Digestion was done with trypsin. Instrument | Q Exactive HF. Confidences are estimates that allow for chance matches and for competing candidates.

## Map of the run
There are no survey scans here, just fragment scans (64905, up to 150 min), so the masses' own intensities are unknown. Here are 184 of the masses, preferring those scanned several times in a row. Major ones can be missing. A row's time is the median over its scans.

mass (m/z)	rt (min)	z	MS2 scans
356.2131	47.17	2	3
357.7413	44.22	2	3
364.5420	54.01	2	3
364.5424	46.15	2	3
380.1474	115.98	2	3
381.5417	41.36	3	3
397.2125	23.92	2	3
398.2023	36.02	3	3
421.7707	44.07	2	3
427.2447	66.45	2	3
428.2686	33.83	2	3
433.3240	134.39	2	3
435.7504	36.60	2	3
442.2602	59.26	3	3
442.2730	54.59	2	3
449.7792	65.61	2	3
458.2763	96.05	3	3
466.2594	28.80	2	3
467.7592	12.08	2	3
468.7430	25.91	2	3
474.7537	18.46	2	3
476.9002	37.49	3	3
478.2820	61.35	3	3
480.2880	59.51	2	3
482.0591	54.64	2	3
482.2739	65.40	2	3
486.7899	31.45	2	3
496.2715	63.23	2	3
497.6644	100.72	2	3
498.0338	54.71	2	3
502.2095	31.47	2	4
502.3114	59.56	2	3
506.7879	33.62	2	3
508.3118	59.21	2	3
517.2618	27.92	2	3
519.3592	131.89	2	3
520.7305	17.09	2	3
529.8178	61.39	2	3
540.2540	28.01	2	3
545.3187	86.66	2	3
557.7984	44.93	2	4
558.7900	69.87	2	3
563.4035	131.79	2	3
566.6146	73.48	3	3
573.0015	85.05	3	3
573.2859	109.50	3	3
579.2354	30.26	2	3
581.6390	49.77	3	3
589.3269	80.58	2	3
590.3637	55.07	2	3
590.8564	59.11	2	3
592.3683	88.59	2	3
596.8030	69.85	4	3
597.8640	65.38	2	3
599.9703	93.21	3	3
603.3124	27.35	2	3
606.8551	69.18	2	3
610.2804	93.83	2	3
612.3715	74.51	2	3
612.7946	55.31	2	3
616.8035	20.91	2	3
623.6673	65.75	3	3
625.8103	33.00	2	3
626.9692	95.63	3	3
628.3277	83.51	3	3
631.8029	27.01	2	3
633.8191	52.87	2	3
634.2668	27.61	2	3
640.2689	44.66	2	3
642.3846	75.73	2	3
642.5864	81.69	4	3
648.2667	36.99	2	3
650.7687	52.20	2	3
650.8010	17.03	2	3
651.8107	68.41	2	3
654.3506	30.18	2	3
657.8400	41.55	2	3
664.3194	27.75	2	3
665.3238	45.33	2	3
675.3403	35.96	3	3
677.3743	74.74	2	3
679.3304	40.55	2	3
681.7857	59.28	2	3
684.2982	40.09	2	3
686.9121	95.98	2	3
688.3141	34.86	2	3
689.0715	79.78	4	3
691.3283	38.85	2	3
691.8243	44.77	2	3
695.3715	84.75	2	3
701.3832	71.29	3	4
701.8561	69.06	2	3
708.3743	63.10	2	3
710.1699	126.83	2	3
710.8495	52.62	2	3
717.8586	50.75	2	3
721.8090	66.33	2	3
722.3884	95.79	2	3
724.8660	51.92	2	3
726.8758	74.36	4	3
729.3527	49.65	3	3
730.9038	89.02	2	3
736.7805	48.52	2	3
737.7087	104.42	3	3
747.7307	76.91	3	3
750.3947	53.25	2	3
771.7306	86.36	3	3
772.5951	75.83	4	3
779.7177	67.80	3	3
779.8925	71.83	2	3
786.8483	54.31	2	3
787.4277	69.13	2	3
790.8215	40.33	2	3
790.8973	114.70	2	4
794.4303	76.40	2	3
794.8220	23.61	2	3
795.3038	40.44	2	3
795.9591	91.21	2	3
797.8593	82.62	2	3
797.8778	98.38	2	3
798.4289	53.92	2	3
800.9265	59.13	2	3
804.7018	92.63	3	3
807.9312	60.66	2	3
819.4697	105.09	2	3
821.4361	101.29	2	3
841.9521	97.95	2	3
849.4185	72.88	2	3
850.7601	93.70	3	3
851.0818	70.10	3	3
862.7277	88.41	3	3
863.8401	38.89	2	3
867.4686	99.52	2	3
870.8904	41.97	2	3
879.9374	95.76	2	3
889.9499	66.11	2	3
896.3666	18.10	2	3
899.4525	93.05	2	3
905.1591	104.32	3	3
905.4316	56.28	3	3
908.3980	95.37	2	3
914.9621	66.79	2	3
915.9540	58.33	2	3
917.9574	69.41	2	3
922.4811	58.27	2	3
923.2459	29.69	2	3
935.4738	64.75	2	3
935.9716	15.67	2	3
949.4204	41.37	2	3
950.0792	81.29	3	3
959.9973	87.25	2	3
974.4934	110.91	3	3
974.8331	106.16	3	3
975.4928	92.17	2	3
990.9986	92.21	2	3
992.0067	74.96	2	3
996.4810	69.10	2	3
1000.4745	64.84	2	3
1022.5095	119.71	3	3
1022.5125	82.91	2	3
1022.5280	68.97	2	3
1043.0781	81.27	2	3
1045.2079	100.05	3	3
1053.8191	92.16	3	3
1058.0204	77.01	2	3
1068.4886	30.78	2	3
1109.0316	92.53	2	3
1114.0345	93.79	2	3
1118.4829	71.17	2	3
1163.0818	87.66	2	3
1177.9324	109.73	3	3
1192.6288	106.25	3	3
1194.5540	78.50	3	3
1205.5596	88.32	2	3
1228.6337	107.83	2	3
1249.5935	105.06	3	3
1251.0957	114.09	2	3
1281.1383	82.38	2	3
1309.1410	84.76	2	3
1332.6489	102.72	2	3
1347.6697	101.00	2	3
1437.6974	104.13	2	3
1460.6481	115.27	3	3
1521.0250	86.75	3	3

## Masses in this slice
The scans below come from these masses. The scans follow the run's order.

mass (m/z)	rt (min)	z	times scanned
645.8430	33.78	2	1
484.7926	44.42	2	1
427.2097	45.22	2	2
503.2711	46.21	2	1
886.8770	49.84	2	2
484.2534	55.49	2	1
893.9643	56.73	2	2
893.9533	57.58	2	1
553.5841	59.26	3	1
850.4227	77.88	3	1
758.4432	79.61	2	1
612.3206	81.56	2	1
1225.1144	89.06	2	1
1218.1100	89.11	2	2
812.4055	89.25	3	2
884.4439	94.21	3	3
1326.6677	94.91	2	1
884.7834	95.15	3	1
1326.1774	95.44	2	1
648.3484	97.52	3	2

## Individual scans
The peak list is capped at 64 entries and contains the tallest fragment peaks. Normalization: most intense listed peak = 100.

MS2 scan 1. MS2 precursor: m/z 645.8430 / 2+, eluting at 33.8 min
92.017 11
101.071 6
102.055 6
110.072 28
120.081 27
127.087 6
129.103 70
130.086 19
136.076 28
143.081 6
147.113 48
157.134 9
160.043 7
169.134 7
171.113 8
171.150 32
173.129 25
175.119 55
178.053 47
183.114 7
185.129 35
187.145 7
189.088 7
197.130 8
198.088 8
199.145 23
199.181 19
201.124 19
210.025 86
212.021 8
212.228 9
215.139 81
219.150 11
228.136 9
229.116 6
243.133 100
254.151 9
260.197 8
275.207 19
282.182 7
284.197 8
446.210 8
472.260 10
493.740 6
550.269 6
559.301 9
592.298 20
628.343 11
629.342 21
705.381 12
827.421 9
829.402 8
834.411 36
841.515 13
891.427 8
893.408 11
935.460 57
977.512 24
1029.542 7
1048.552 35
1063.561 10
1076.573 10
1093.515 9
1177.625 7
Hits:
- IEITEISDDKK (0.99)
Marked peaks:
102.055	immonium E
129.103	y1-H2O
130.086	y1-NH3
147.113	y1
215.139	a2
243.133	b2
275.207	y2
592.298	y5
705.381	y6
834.411	y7
935.460	y8
1048.552	y9

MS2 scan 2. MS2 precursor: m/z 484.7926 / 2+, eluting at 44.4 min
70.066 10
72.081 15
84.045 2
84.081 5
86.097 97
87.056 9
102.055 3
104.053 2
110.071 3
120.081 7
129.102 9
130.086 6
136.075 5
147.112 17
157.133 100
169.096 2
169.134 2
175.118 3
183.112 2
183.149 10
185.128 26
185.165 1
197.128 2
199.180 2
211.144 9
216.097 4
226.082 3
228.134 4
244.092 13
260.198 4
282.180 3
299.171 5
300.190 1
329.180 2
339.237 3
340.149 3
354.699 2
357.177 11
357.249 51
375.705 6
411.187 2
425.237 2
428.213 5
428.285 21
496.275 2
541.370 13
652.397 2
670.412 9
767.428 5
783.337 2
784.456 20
Hits:
- ALNELAPIK (0.99)
Marked peaks:
70.066	immonium P
84.045	immonium E-H2O
84.081	immonium K-NH3
86.097	immonium L/I
87.056	immonium N
102.055	immonium E
129.102	y1-H2O
130.086	y1-NH3
147.112	y1
157.133	a2
169.096	AP internal
183.149	PI-CO internal
185.128	b2
211.144	PI internal
216.097	NE-CO internal
226.082	NE-H2O internal
228.134	LN internal
244.092	NE internal
260.198	y2
282.180	LAP internal
299.171	b3
339.237	y3-H2O
357.177	LNE internal
357.249	y3
411.187	b4-NH3
428.213	b4
428.285	y4
541.370	y5
652.397	y6-H2O
670.412	y6
767.428	y7-NH3
784.456	y7

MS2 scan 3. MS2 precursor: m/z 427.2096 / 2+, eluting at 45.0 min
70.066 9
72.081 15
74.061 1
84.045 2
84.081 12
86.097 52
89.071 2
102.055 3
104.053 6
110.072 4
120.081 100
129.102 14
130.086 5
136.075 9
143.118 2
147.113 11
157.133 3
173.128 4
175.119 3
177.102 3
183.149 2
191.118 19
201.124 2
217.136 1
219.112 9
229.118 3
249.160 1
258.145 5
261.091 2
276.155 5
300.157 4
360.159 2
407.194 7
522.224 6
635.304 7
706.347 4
Hits:
- FALDMEK (0.99)
Marked peaks:
84.045	immonium E-H2O
84.081	immonium K-NH3
86.097	immonium L/I
102.055	immonium E
104.053	immonium M
120.081	immonium F
129.102	y1-H2O
130.086	y1-NH3
147.113	y1
191.118	a2
201.124	LD-CO internal
219.112	b2
229.118	LD internal
258.145	y2-H2O
261.091	ME internal
276.155	y2
300.157	ALD internal
360.159	LDM internal
407.194	y3
522.224	y4
635.304	y5
706.347	y6

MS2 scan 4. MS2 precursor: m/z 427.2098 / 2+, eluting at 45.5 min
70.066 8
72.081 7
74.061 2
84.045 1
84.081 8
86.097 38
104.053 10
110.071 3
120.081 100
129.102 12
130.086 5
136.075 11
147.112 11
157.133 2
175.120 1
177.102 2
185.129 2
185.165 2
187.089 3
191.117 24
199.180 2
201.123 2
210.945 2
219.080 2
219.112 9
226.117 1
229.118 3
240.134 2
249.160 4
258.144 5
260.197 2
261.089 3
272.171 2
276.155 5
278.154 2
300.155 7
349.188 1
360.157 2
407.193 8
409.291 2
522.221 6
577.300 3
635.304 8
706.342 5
Same precursor as scan 3. Shared peaks include scan 3's b2, y1, y2, y3, y4, y5 and y6.
Hits:
- FALDMEK (0.99)
Marked peaks:
84.045	immonium E-H2O
84.081	immonium K-NH3
86.097	immonium L/I
104.053	immonium M
120.081	immonium F
129.102	y1-H2O
130.086	y1-NH3
147.112	y1
157.133	AL-CO internal
185.129	AL internal
191.117	a2
201.123	LD-CO internal
219.112	b2
229.118	LD internal
258.144	y2-H2O
261.089	ME internal
276.155	y2
300.155	ALD internal
360.157	LDM internal
407.193	y3
522.221	y4
635.304	y5
706.342	y6

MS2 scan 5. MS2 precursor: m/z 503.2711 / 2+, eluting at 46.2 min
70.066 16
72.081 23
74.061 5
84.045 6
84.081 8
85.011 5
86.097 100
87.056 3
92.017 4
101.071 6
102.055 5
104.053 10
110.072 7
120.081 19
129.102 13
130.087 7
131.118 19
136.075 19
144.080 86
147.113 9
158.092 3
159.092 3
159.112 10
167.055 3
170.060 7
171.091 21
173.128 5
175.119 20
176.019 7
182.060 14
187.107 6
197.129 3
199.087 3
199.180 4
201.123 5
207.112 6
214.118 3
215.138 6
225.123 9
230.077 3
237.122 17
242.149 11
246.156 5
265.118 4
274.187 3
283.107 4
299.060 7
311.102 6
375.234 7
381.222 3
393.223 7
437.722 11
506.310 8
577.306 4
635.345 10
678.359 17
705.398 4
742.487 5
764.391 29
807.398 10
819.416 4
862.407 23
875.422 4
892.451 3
Hits:
- LQEELFAR (0.99)
Marked peaks:
84.045	immonium E-H2O
86.097	immonium L/I
101.071	immonium Q
102.055	immonium E
120.081	immonium F
158.092	y1-NH3
175.119	y1
225.123	b2-NH3
242.149	b2
246.156	y2
393.223	y3
437.722	y7-H2O(2+)
506.310	y4
635.345	y5
764.391	y6
875.422	y7-NH3
892.451	y7

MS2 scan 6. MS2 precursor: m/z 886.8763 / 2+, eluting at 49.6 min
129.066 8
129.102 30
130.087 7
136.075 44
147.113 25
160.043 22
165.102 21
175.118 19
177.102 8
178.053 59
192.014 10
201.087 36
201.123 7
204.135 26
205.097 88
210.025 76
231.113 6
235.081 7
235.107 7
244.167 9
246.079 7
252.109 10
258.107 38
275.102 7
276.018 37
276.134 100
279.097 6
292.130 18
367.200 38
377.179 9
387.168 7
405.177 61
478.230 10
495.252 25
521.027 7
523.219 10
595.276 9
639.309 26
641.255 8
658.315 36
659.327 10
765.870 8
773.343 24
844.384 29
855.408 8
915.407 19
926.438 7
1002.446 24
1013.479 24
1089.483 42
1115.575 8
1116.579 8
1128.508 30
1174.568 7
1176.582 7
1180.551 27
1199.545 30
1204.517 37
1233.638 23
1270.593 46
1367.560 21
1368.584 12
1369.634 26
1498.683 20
Hits:
- FGAEYDSSAADYQYGK isolated at M+1 (0.99)
Marked peaks:
129.066	GA internal
129.102	y1-H2O
130.087	y1-NH3
136.075	immonium Y
147.113	y1
177.102	a2
201.087	AE internal
204.135	y2
205.097	b2
258.107	GAE internal
276.134	b3
279.097	YD internal
292.130	YQ internal
367.200	y3
377.179	a4
387.168	b4-H2O
405.177	b4
478.230	y4-NH3
495.252	y4
658.315	y5
773.343	y6
844.384	y7
915.407	y8
1002.446	y9
1089.483	y10
1204.517	y11
1367.560	y12

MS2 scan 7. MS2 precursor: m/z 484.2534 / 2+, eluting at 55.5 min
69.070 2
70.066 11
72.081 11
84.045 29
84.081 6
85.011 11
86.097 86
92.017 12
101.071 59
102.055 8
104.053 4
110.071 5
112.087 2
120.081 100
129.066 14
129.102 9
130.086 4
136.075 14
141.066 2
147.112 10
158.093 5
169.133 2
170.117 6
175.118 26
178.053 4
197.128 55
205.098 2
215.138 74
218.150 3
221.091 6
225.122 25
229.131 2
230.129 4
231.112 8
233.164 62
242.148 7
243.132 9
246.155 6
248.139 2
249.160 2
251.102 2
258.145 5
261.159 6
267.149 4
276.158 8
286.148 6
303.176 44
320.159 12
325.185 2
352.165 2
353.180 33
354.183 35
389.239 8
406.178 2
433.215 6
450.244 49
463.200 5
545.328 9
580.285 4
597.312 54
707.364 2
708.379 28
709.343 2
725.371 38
Hits:
- EIQFFGAR (0.99)
Marked peaks:
84.045	immonium E-H2O
86.097	immonium L/I
101.071	immonium Q
102.055	a1
112.087	immonium R-NH3
120.081	immonium F
129.066	GA internal
158.093	y1-NH3
175.118	y1
205.098	FG internal
215.138	a2
225.122	b2-H2O
229.131	y2-NH3
242.148	IQ internal
243.132	b2
246.155	y2
286.148	y3-NH3
303.176	y3
352.165	FFG internal
353.180	b3-H2O
433.215	y4-NH3
450.244	y4
580.285	y5-NH3
597.312	y5
725.371	y6

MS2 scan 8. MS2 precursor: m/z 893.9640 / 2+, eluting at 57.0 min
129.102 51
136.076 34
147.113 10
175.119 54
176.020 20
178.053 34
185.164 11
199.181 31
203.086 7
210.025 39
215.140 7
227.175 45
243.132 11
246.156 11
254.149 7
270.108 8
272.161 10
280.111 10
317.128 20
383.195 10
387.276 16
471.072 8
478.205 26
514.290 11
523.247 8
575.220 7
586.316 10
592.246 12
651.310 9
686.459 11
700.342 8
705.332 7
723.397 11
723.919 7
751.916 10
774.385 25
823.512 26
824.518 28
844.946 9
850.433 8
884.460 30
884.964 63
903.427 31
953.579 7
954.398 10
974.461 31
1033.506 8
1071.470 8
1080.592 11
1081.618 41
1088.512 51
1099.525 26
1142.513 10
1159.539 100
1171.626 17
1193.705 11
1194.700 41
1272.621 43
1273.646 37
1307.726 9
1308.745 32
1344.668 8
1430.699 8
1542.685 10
Hits:
- LLESAIANAENNNGLSR isolated at M+1 (0.99)
Marked peaks:
175.119	y1
199.181	a2
227.175	b2
254.149	SAI-H2O internal
272.161	SAI internal
514.290	b5
774.385	y7
884.460	p-H2O(2+)
884.964	p-H2O(2+) 13C
903.427	y8
974.461	y9
1071.470	y10-NH3
1088.512	y10
1142.513	y11-NH3
1159.539	y11
1272.621	y12
1430.699	y14

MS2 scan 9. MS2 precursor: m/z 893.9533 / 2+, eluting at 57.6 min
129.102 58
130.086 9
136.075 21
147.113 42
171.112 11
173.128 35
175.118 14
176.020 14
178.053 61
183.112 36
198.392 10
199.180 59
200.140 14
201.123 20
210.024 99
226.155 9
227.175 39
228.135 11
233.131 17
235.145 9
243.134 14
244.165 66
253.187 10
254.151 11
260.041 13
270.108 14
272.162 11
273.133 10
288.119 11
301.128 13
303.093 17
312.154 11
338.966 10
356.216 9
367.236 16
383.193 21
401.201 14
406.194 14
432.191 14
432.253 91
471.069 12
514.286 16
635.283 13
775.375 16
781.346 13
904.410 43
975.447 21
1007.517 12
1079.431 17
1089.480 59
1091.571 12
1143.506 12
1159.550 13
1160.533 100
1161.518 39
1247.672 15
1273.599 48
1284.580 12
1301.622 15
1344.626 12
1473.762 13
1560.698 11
Hits:
- LLESAIANAENNN(deam)GLSR (0.95)
Marked peaks:
175.118	y1
199.180	a2
227.175	b2
254.151	SAI-H2O internal
270.108	ESA-H2O internal
272.162	SAI internal
288.119	ESA internal
356.216	b3
401.201	LESA internal
432.253	y4
514.286	b5
775.375	y7
904.410	y8
975.447	y9
1089.480	y10
1143.506	y11-NH3
1160.533	y11
1273.599	y12
1344.626	y13
1560.698	y15

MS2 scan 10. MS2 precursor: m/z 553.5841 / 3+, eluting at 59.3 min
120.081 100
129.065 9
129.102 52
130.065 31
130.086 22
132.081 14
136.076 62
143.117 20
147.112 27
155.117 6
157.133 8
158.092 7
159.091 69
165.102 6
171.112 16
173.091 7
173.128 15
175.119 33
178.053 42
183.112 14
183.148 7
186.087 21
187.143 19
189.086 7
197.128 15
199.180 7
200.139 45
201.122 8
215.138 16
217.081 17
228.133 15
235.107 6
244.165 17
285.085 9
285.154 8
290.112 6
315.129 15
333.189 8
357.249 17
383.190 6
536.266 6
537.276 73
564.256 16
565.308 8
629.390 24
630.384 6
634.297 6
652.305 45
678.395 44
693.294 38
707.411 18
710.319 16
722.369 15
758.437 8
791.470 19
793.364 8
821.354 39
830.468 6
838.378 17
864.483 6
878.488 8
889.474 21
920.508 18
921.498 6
Hits:
- MREFEQWDGFTGR (0.99)
Marked peaks:
120.081	immonium F
158.092	y1-NH3
159.091	immonium W
175.119	y1
333.189	y3
537.276	y5
564.256	b4
634.297	y6-H2O
652.305	y6
693.294	b5
793.364	a6
821.354	b6
838.378	y7

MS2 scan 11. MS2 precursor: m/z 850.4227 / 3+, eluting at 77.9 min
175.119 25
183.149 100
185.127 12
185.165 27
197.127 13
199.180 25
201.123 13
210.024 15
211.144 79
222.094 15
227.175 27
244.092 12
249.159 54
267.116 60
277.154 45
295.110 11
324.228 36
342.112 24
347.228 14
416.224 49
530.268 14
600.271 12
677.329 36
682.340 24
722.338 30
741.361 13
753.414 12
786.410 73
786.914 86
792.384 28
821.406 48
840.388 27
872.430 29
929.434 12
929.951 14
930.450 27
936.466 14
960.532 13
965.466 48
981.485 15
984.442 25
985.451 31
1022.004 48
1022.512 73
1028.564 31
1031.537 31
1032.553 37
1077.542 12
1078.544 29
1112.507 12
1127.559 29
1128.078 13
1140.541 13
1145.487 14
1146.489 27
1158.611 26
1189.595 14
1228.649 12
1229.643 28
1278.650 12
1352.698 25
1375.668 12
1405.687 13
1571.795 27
Hits:
- MYPLLADGDPVWNDNRTEITVK isolated at M+2 (0.99)
Marked peaks:
244.092	ADG internal
267.116	a2
295.110	b2
324.228	PLL internal
347.228	y3
786.410	y13(2+)
786.914	y13(2+) 13C
872.430	y15(2+)
929.434	b16(2+)
929.951	y16(2+)
930.450	y16(2+) 13C
960.532	y8
965.466	y17(2+)
1022.004	y18(2+)
1022.512	y18(2+) 13C
1078.544	y19(2+)
1189.595	y10
1571.795	y13

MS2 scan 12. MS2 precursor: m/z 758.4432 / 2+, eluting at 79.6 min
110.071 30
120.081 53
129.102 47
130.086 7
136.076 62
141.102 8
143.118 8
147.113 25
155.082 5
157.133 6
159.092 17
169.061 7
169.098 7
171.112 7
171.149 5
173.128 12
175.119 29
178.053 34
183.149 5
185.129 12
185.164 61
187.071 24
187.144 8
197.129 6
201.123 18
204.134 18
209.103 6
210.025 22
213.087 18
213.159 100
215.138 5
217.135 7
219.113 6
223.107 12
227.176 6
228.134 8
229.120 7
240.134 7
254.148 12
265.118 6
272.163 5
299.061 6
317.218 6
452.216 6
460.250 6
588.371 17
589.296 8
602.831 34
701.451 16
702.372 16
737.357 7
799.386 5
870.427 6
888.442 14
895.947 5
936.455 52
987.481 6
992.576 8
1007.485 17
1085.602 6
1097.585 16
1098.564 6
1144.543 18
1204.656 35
Hits:
- VIVPDYQLSLAIGK (0.99)
Marked peaks:
129.102	y1-H2O
130.086	y1-NH3
136.076	immonium Y
147.113	y1
185.164	a2
204.134	y2
213.159	b2
317.218	y3
588.371	y6
602.831	y11(2+)
701.451	y7
992.576	y9
1204.656	y11

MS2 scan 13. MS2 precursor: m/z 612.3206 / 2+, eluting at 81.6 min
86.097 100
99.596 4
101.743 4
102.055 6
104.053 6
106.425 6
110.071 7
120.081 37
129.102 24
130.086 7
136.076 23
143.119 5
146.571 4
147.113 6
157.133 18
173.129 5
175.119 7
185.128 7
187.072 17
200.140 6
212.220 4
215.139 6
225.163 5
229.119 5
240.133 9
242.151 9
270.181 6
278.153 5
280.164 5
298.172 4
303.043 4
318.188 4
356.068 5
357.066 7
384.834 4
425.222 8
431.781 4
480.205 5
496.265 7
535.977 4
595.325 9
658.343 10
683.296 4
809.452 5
Hits:
- EGVETLVAFMK (0.99)
Marked peaks:
86.097	immonium L/I
102.055	a1
104.053	immonium M
120.081	immonium F
129.102	y1-H2O
130.086	y1-NH3
147.113	y1
187.072	b2
215.139	TL internal
229.119	VE internal
278.153	y2
298.172	y5(2+)
425.222	y3
496.265	y4
595.325	y5
809.452	y7

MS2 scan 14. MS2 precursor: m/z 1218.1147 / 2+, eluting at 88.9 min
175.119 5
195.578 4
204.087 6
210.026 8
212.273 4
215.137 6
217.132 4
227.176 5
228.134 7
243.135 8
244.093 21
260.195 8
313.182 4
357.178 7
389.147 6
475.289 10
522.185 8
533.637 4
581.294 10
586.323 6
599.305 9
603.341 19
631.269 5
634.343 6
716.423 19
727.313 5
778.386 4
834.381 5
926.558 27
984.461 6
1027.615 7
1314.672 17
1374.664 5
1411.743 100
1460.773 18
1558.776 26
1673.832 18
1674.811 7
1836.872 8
Hits:
- ELLNEYDFPGDDTPIIQGSALK (0.90)
Marked peaks:
215.137	a2
227.176	LL internal
228.134	LN internal
243.135	b2
244.093	NE internal
260.195	y2
475.289	y5
581.294	b5-H2O
586.323	y6-NH3
599.305	b5
603.341	y6
716.423	y7
926.558	y9
1027.615	y10
1314.672	y13
1411.743	y14
1673.832	y16
1836.872	y17

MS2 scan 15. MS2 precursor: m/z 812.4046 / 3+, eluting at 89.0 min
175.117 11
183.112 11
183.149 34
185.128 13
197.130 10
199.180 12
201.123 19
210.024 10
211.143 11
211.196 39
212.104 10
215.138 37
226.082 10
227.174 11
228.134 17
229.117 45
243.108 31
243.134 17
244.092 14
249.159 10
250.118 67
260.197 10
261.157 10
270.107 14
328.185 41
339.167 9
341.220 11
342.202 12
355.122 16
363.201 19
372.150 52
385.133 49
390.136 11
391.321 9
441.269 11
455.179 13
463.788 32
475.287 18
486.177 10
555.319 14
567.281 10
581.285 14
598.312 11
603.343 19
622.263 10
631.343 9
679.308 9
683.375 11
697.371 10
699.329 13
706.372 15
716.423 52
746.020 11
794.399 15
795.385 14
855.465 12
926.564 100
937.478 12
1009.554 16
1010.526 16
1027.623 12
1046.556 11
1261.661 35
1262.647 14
Same neutral mass as scan 14, at another charge and at about the same time. Shared peaks include that scan's b2, y2, y5, y6, y7, y9 and y10.
Hits:
- ELLNEYDFPGDDTPIIQGSALK (0.90)
Marked peaks:
201.123	y4-NH3(2+)
215.138	a2
243.134	b2
260.197	y2
270.107	PGD internal
341.220	LLN internal
385.133	PGDD internal
463.788	y9(2+)
475.287	y5
581.285	b5-H2O
603.343	y6
697.371	y14-H2O(2+)
706.372	y14(2+)
716.423	y7
926.564	y9
1027.623	y10

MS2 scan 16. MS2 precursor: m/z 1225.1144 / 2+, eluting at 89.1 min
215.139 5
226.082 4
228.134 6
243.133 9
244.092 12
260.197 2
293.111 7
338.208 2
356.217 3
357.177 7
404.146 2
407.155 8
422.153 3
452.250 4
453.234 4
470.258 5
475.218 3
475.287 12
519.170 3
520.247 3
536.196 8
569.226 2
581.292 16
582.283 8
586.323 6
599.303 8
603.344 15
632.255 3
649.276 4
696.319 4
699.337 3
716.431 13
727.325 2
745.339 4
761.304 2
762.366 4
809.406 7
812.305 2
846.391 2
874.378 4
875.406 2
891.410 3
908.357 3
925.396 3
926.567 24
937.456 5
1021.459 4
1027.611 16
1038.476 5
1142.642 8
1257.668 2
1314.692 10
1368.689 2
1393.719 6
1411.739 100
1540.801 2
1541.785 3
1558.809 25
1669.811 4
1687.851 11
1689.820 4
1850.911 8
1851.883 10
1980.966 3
Hits: none found

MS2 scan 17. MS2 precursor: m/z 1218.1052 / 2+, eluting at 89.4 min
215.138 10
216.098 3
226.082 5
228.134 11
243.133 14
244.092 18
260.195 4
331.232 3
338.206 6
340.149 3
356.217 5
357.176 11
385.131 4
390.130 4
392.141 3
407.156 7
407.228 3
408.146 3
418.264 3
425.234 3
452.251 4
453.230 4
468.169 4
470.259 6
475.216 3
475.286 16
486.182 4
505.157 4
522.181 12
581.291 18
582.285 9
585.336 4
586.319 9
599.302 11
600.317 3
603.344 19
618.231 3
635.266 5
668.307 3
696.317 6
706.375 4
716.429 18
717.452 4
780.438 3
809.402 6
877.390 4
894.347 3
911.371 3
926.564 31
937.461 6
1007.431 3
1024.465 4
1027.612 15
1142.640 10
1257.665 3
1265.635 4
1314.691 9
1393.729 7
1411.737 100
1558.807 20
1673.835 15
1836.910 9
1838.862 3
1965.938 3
The same neutral mass as scan 15, at another charge and at about the same time. The peaks in common include that scan's b2, y2, y5, y6, y7, y9, y10 and y14(2+).
Hits:
- ELLNEYDFPGDDTPIIQGSALK (0.99)
Marked peaks:
215.138	a2
216.098	GSA internal
226.082	NE-H2O internal
228.134	LN internal
243.133	b2
244.092	NE internal
260.195	y2
331.232	y3
338.206	b3-H2O
356.217	b3
357.176	LNE internal
385.131	PGDD internal
407.156	NEY internal
418.264	y4
452.251	b4-H2O
453.230	b4-NH3
470.259	b4
475.286	y5
486.182	PGDDT internal
522.181	NEYD internal
581.291	b5-H2O
585.336	y6-H2O
586.319	y6-NH3
599.302	b5
603.344	y6
706.375	y14(2+)
716.429	y7
877.390	b7
926.564	y9
1007.431	b8-NH3
1024.465	b8
1027.612	y10
1142.640	y11
1257.665	y12
1314.691	y13
1393.729	y14-H2O
1411.737	y14
1558.807	y15
1673.835	y16
1836.910	y17
1965.938	y18

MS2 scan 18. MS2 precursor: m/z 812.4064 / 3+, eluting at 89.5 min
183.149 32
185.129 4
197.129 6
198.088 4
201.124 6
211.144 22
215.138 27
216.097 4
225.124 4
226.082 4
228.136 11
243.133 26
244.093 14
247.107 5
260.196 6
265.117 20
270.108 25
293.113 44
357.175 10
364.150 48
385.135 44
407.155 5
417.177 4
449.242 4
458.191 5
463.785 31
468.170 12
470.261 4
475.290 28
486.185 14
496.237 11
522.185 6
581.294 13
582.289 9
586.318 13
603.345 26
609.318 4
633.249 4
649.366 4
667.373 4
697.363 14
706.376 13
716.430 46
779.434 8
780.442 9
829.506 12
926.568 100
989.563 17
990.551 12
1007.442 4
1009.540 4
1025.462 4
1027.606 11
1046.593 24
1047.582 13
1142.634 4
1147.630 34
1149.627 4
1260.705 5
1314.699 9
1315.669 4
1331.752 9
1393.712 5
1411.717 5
The same neutral mass as scan 17, in a different charge state and at about the same time. The peaks in common include that scan's y6, y7, y9, y10, y11, y13, y14 and y14(2+).
Hits:
- ELLNEYDFPGDDTPIIQGSALK (0.99)
Marked peaks:
183.149	PI-CO internal
185.129	AL internal
198.088	GSA-H2O internal
201.124	y4-NH3(2+)
211.144	PI internal
215.138	a2
216.097	GSA internal
225.124	b2-H2O
226.082	NE-H2O internal
228.136	LN internal
243.133	b2
244.093	NE internal
260.196	y2
265.117	EY-CO internal
270.108	PGD internal
293.113	EY internal
357.175	LNE internal
385.135	PGDD internal
407.155	NEY internal
417.177	DFPG internal
463.785	y9(2+)
470.261	b4
475.290	y5
486.185	PGDDT internal
522.185	NEYD internal
581.294	b5-H2O
586.318	y6-NH3
603.345	y6
697.363	y14-H2O(2+)
706.376	y14(2+)
716.430	y7
829.506	y8
926.568	y9
1007.442	b8-NH3
1027.606	y10
1142.634	y11
1314.699	y13
1393.712	y14-H2O
1411.717	y14

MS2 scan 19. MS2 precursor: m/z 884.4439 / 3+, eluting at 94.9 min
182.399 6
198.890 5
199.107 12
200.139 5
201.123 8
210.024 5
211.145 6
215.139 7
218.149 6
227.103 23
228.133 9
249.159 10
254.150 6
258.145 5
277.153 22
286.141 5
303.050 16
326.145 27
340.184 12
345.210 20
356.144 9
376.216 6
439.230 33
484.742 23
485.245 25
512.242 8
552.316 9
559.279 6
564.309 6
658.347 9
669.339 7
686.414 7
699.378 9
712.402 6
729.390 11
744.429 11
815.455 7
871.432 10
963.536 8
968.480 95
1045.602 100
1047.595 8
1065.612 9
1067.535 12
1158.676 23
Hits:
- TLPEEVTQGTLEGDIVPGDITFYR isolated at M+1 (0.70)
- TLPEEVTQ(deam)GTLEGDIVPGDITFYR (0.20)
The extra dalton could be deamidation or an isotope peak.
Marked peaks for the leading candidate:
215.139	b2
254.150	VPG internal
340.184	LPE internal
356.144	PEE internal
484.742	y8(2+)
485.245	y3
669.339	b6
699.378	y5
871.432	y7
968.480	y8
1067.535	y9

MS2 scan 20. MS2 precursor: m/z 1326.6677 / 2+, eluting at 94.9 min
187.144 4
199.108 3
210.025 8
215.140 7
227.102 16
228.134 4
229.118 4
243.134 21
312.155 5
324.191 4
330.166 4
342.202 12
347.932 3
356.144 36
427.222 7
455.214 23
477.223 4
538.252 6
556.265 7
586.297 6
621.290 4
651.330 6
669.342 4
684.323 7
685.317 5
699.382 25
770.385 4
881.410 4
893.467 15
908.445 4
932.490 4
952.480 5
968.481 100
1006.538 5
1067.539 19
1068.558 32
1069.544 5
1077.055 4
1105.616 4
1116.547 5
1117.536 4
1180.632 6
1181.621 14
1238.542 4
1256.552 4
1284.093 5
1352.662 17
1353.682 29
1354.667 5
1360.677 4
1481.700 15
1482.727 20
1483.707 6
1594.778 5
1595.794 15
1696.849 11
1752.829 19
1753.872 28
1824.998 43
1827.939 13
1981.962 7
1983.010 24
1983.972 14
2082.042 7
Hits:
- TLPEEVTQGTLEGDIVPGDITFYR isolated at M+2 (0.85)
Marked peaks:
187.144	a2
215.140	b2
312.155	EVT-H2O internal
330.166	EVT internal
356.144	PEE internal
455.214	PEEV internal
586.297	y4
651.330	b6-H2O
669.342	b6
699.382	y5
770.385	b7
881.410	b8-NH3
968.481	y8
1067.539	y9
1180.632	y10
1352.662	y12
1481.700	y13
1594.778	y14
1595.794	y14 13C
1981.962	y18

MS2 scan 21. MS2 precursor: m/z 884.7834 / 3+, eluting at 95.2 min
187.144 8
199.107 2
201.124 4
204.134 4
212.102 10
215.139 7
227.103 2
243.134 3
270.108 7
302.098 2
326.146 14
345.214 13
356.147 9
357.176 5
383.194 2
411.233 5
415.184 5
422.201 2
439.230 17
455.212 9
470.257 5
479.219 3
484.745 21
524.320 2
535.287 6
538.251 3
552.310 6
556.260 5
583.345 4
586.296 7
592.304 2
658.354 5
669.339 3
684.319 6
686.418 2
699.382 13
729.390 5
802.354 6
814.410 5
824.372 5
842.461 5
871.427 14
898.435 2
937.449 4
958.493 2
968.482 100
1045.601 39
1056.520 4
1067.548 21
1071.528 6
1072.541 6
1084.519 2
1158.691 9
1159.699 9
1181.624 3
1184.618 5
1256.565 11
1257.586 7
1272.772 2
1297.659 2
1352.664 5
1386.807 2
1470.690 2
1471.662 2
Hits:
- TLPEEVTQGTLEGDIVPGDITFYR isolated at M+2 (0.95)
Marked peaks:
187.144	a2
199.107	PE-CO internal
201.124	VT internal
215.139	b2
227.103	PE internal
243.134	LE internal
270.108	PGD internal
302.098	EGD internal
356.147	PEE internal
383.194	PGDI internal
415.184	LEGD internal
455.212	PEEV internal
484.745	y8(2+)
556.260	PEEVT internal
586.296	y4
669.339	b6
684.319	PEEVTQ internal
699.382	y5
814.410	y6
871.427	y7
898.435	b8
937.449	b9-H2O
968.482	y8
1056.520	b10
1067.548	y9
1352.664	y12
1470.690	b14

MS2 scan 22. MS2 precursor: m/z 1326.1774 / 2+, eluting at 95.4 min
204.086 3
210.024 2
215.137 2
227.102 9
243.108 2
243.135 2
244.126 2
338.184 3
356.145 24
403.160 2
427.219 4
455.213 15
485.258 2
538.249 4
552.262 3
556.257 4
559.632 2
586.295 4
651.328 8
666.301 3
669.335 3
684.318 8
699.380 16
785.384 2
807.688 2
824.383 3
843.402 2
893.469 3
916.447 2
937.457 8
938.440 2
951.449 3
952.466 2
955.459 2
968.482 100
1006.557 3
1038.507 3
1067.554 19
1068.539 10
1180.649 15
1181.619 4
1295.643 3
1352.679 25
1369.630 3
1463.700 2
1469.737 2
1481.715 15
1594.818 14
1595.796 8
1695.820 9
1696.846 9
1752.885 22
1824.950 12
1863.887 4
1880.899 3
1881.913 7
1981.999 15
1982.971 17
Hits:
- TLPEEVTQGTLEGDIVPGDITFYR isolated at M+1 (0.98)
Marked peaks:
215.137	b2
227.102	PE internal
243.135	LE internal
338.184	y2
356.145	PEE internal
455.213	PEEV internal
485.258	y3
552.262	b5-H2O
556.257	PEEVT internal
586.295	y4
651.328	b6-H2O
669.335	b6
684.318	PEEVTQ internal
699.380	y5
937.457	b9-H2O
938.440	b9-NH3
951.449	y8-NH3
955.459	b9
968.482	y8
1038.507	b10-H2O
1067.554	y9
1180.649	y10
1295.643	y11
1352.679	y12
1463.700	y13-H2O
1481.715	y13
1594.818	y14
1752.885	y16
1863.887	y17-NH3
1981.999	y18

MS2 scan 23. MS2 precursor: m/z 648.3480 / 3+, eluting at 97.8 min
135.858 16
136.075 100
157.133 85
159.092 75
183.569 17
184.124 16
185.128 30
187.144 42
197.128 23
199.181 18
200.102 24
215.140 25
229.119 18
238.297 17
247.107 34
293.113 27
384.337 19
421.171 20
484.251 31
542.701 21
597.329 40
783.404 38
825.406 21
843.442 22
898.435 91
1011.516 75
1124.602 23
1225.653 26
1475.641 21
Hits:
- LAQYEITLLDWIEAHK (0.99)
Marked peaks:
136.075	immonium Y
157.133	a2
159.092	immonium W
185.128	b2
187.144	IT-CO internal
197.128	IT-H2O internal
200.102	AQ internal
215.140	IT internal
229.119	LD internal
293.113	YE internal
421.171	QYE internal
484.251	y4
597.329	y5
783.404	y6
898.435	y7
1011.516	y8
1124.602	y9
1225.653	y10

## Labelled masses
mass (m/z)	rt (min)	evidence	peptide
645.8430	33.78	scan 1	IEITEISDDKK
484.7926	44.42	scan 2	ALNELAPIK
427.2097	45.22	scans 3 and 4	FALDMEK
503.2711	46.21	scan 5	LQEELFAR
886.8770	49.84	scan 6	FGAEYDSSAADYQYGK isolated at M+1
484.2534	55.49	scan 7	EIQFFGAR
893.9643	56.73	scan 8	LLESAIANAENNNGLSR isolated at M+1
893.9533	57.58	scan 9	LLESAIANAENNN(deam)GLSR
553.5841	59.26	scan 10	MREFEQWDGFTGR
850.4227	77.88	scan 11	MYPLLADGDPVWNDNRTEITVK isolated at M+2
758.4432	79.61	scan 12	VIVPDYQLSLAIGK
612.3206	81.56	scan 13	EGVETLVAFMK
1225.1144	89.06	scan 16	unknown
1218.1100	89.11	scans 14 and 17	ELLNEYDFPGDDTPIIQGSALK
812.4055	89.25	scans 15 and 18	ELLNEYDFPGDDTPIIQGSALK
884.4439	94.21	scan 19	TLPEEVTQGTLEGDIVPGDITFYR isolated at M+1 (uncertain)
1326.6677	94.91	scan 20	TLPEEVTQGTLEGDIVPGDITFYR isolated at M+2
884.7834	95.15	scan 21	TLPEEVTQGTLEGDIVPGDITFYR isolated at M+2
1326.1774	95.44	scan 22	TLPEEVTQGTLEGDIVPGDITFYR isolated at M+1
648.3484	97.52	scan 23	LAQYEITLLDWIEAHK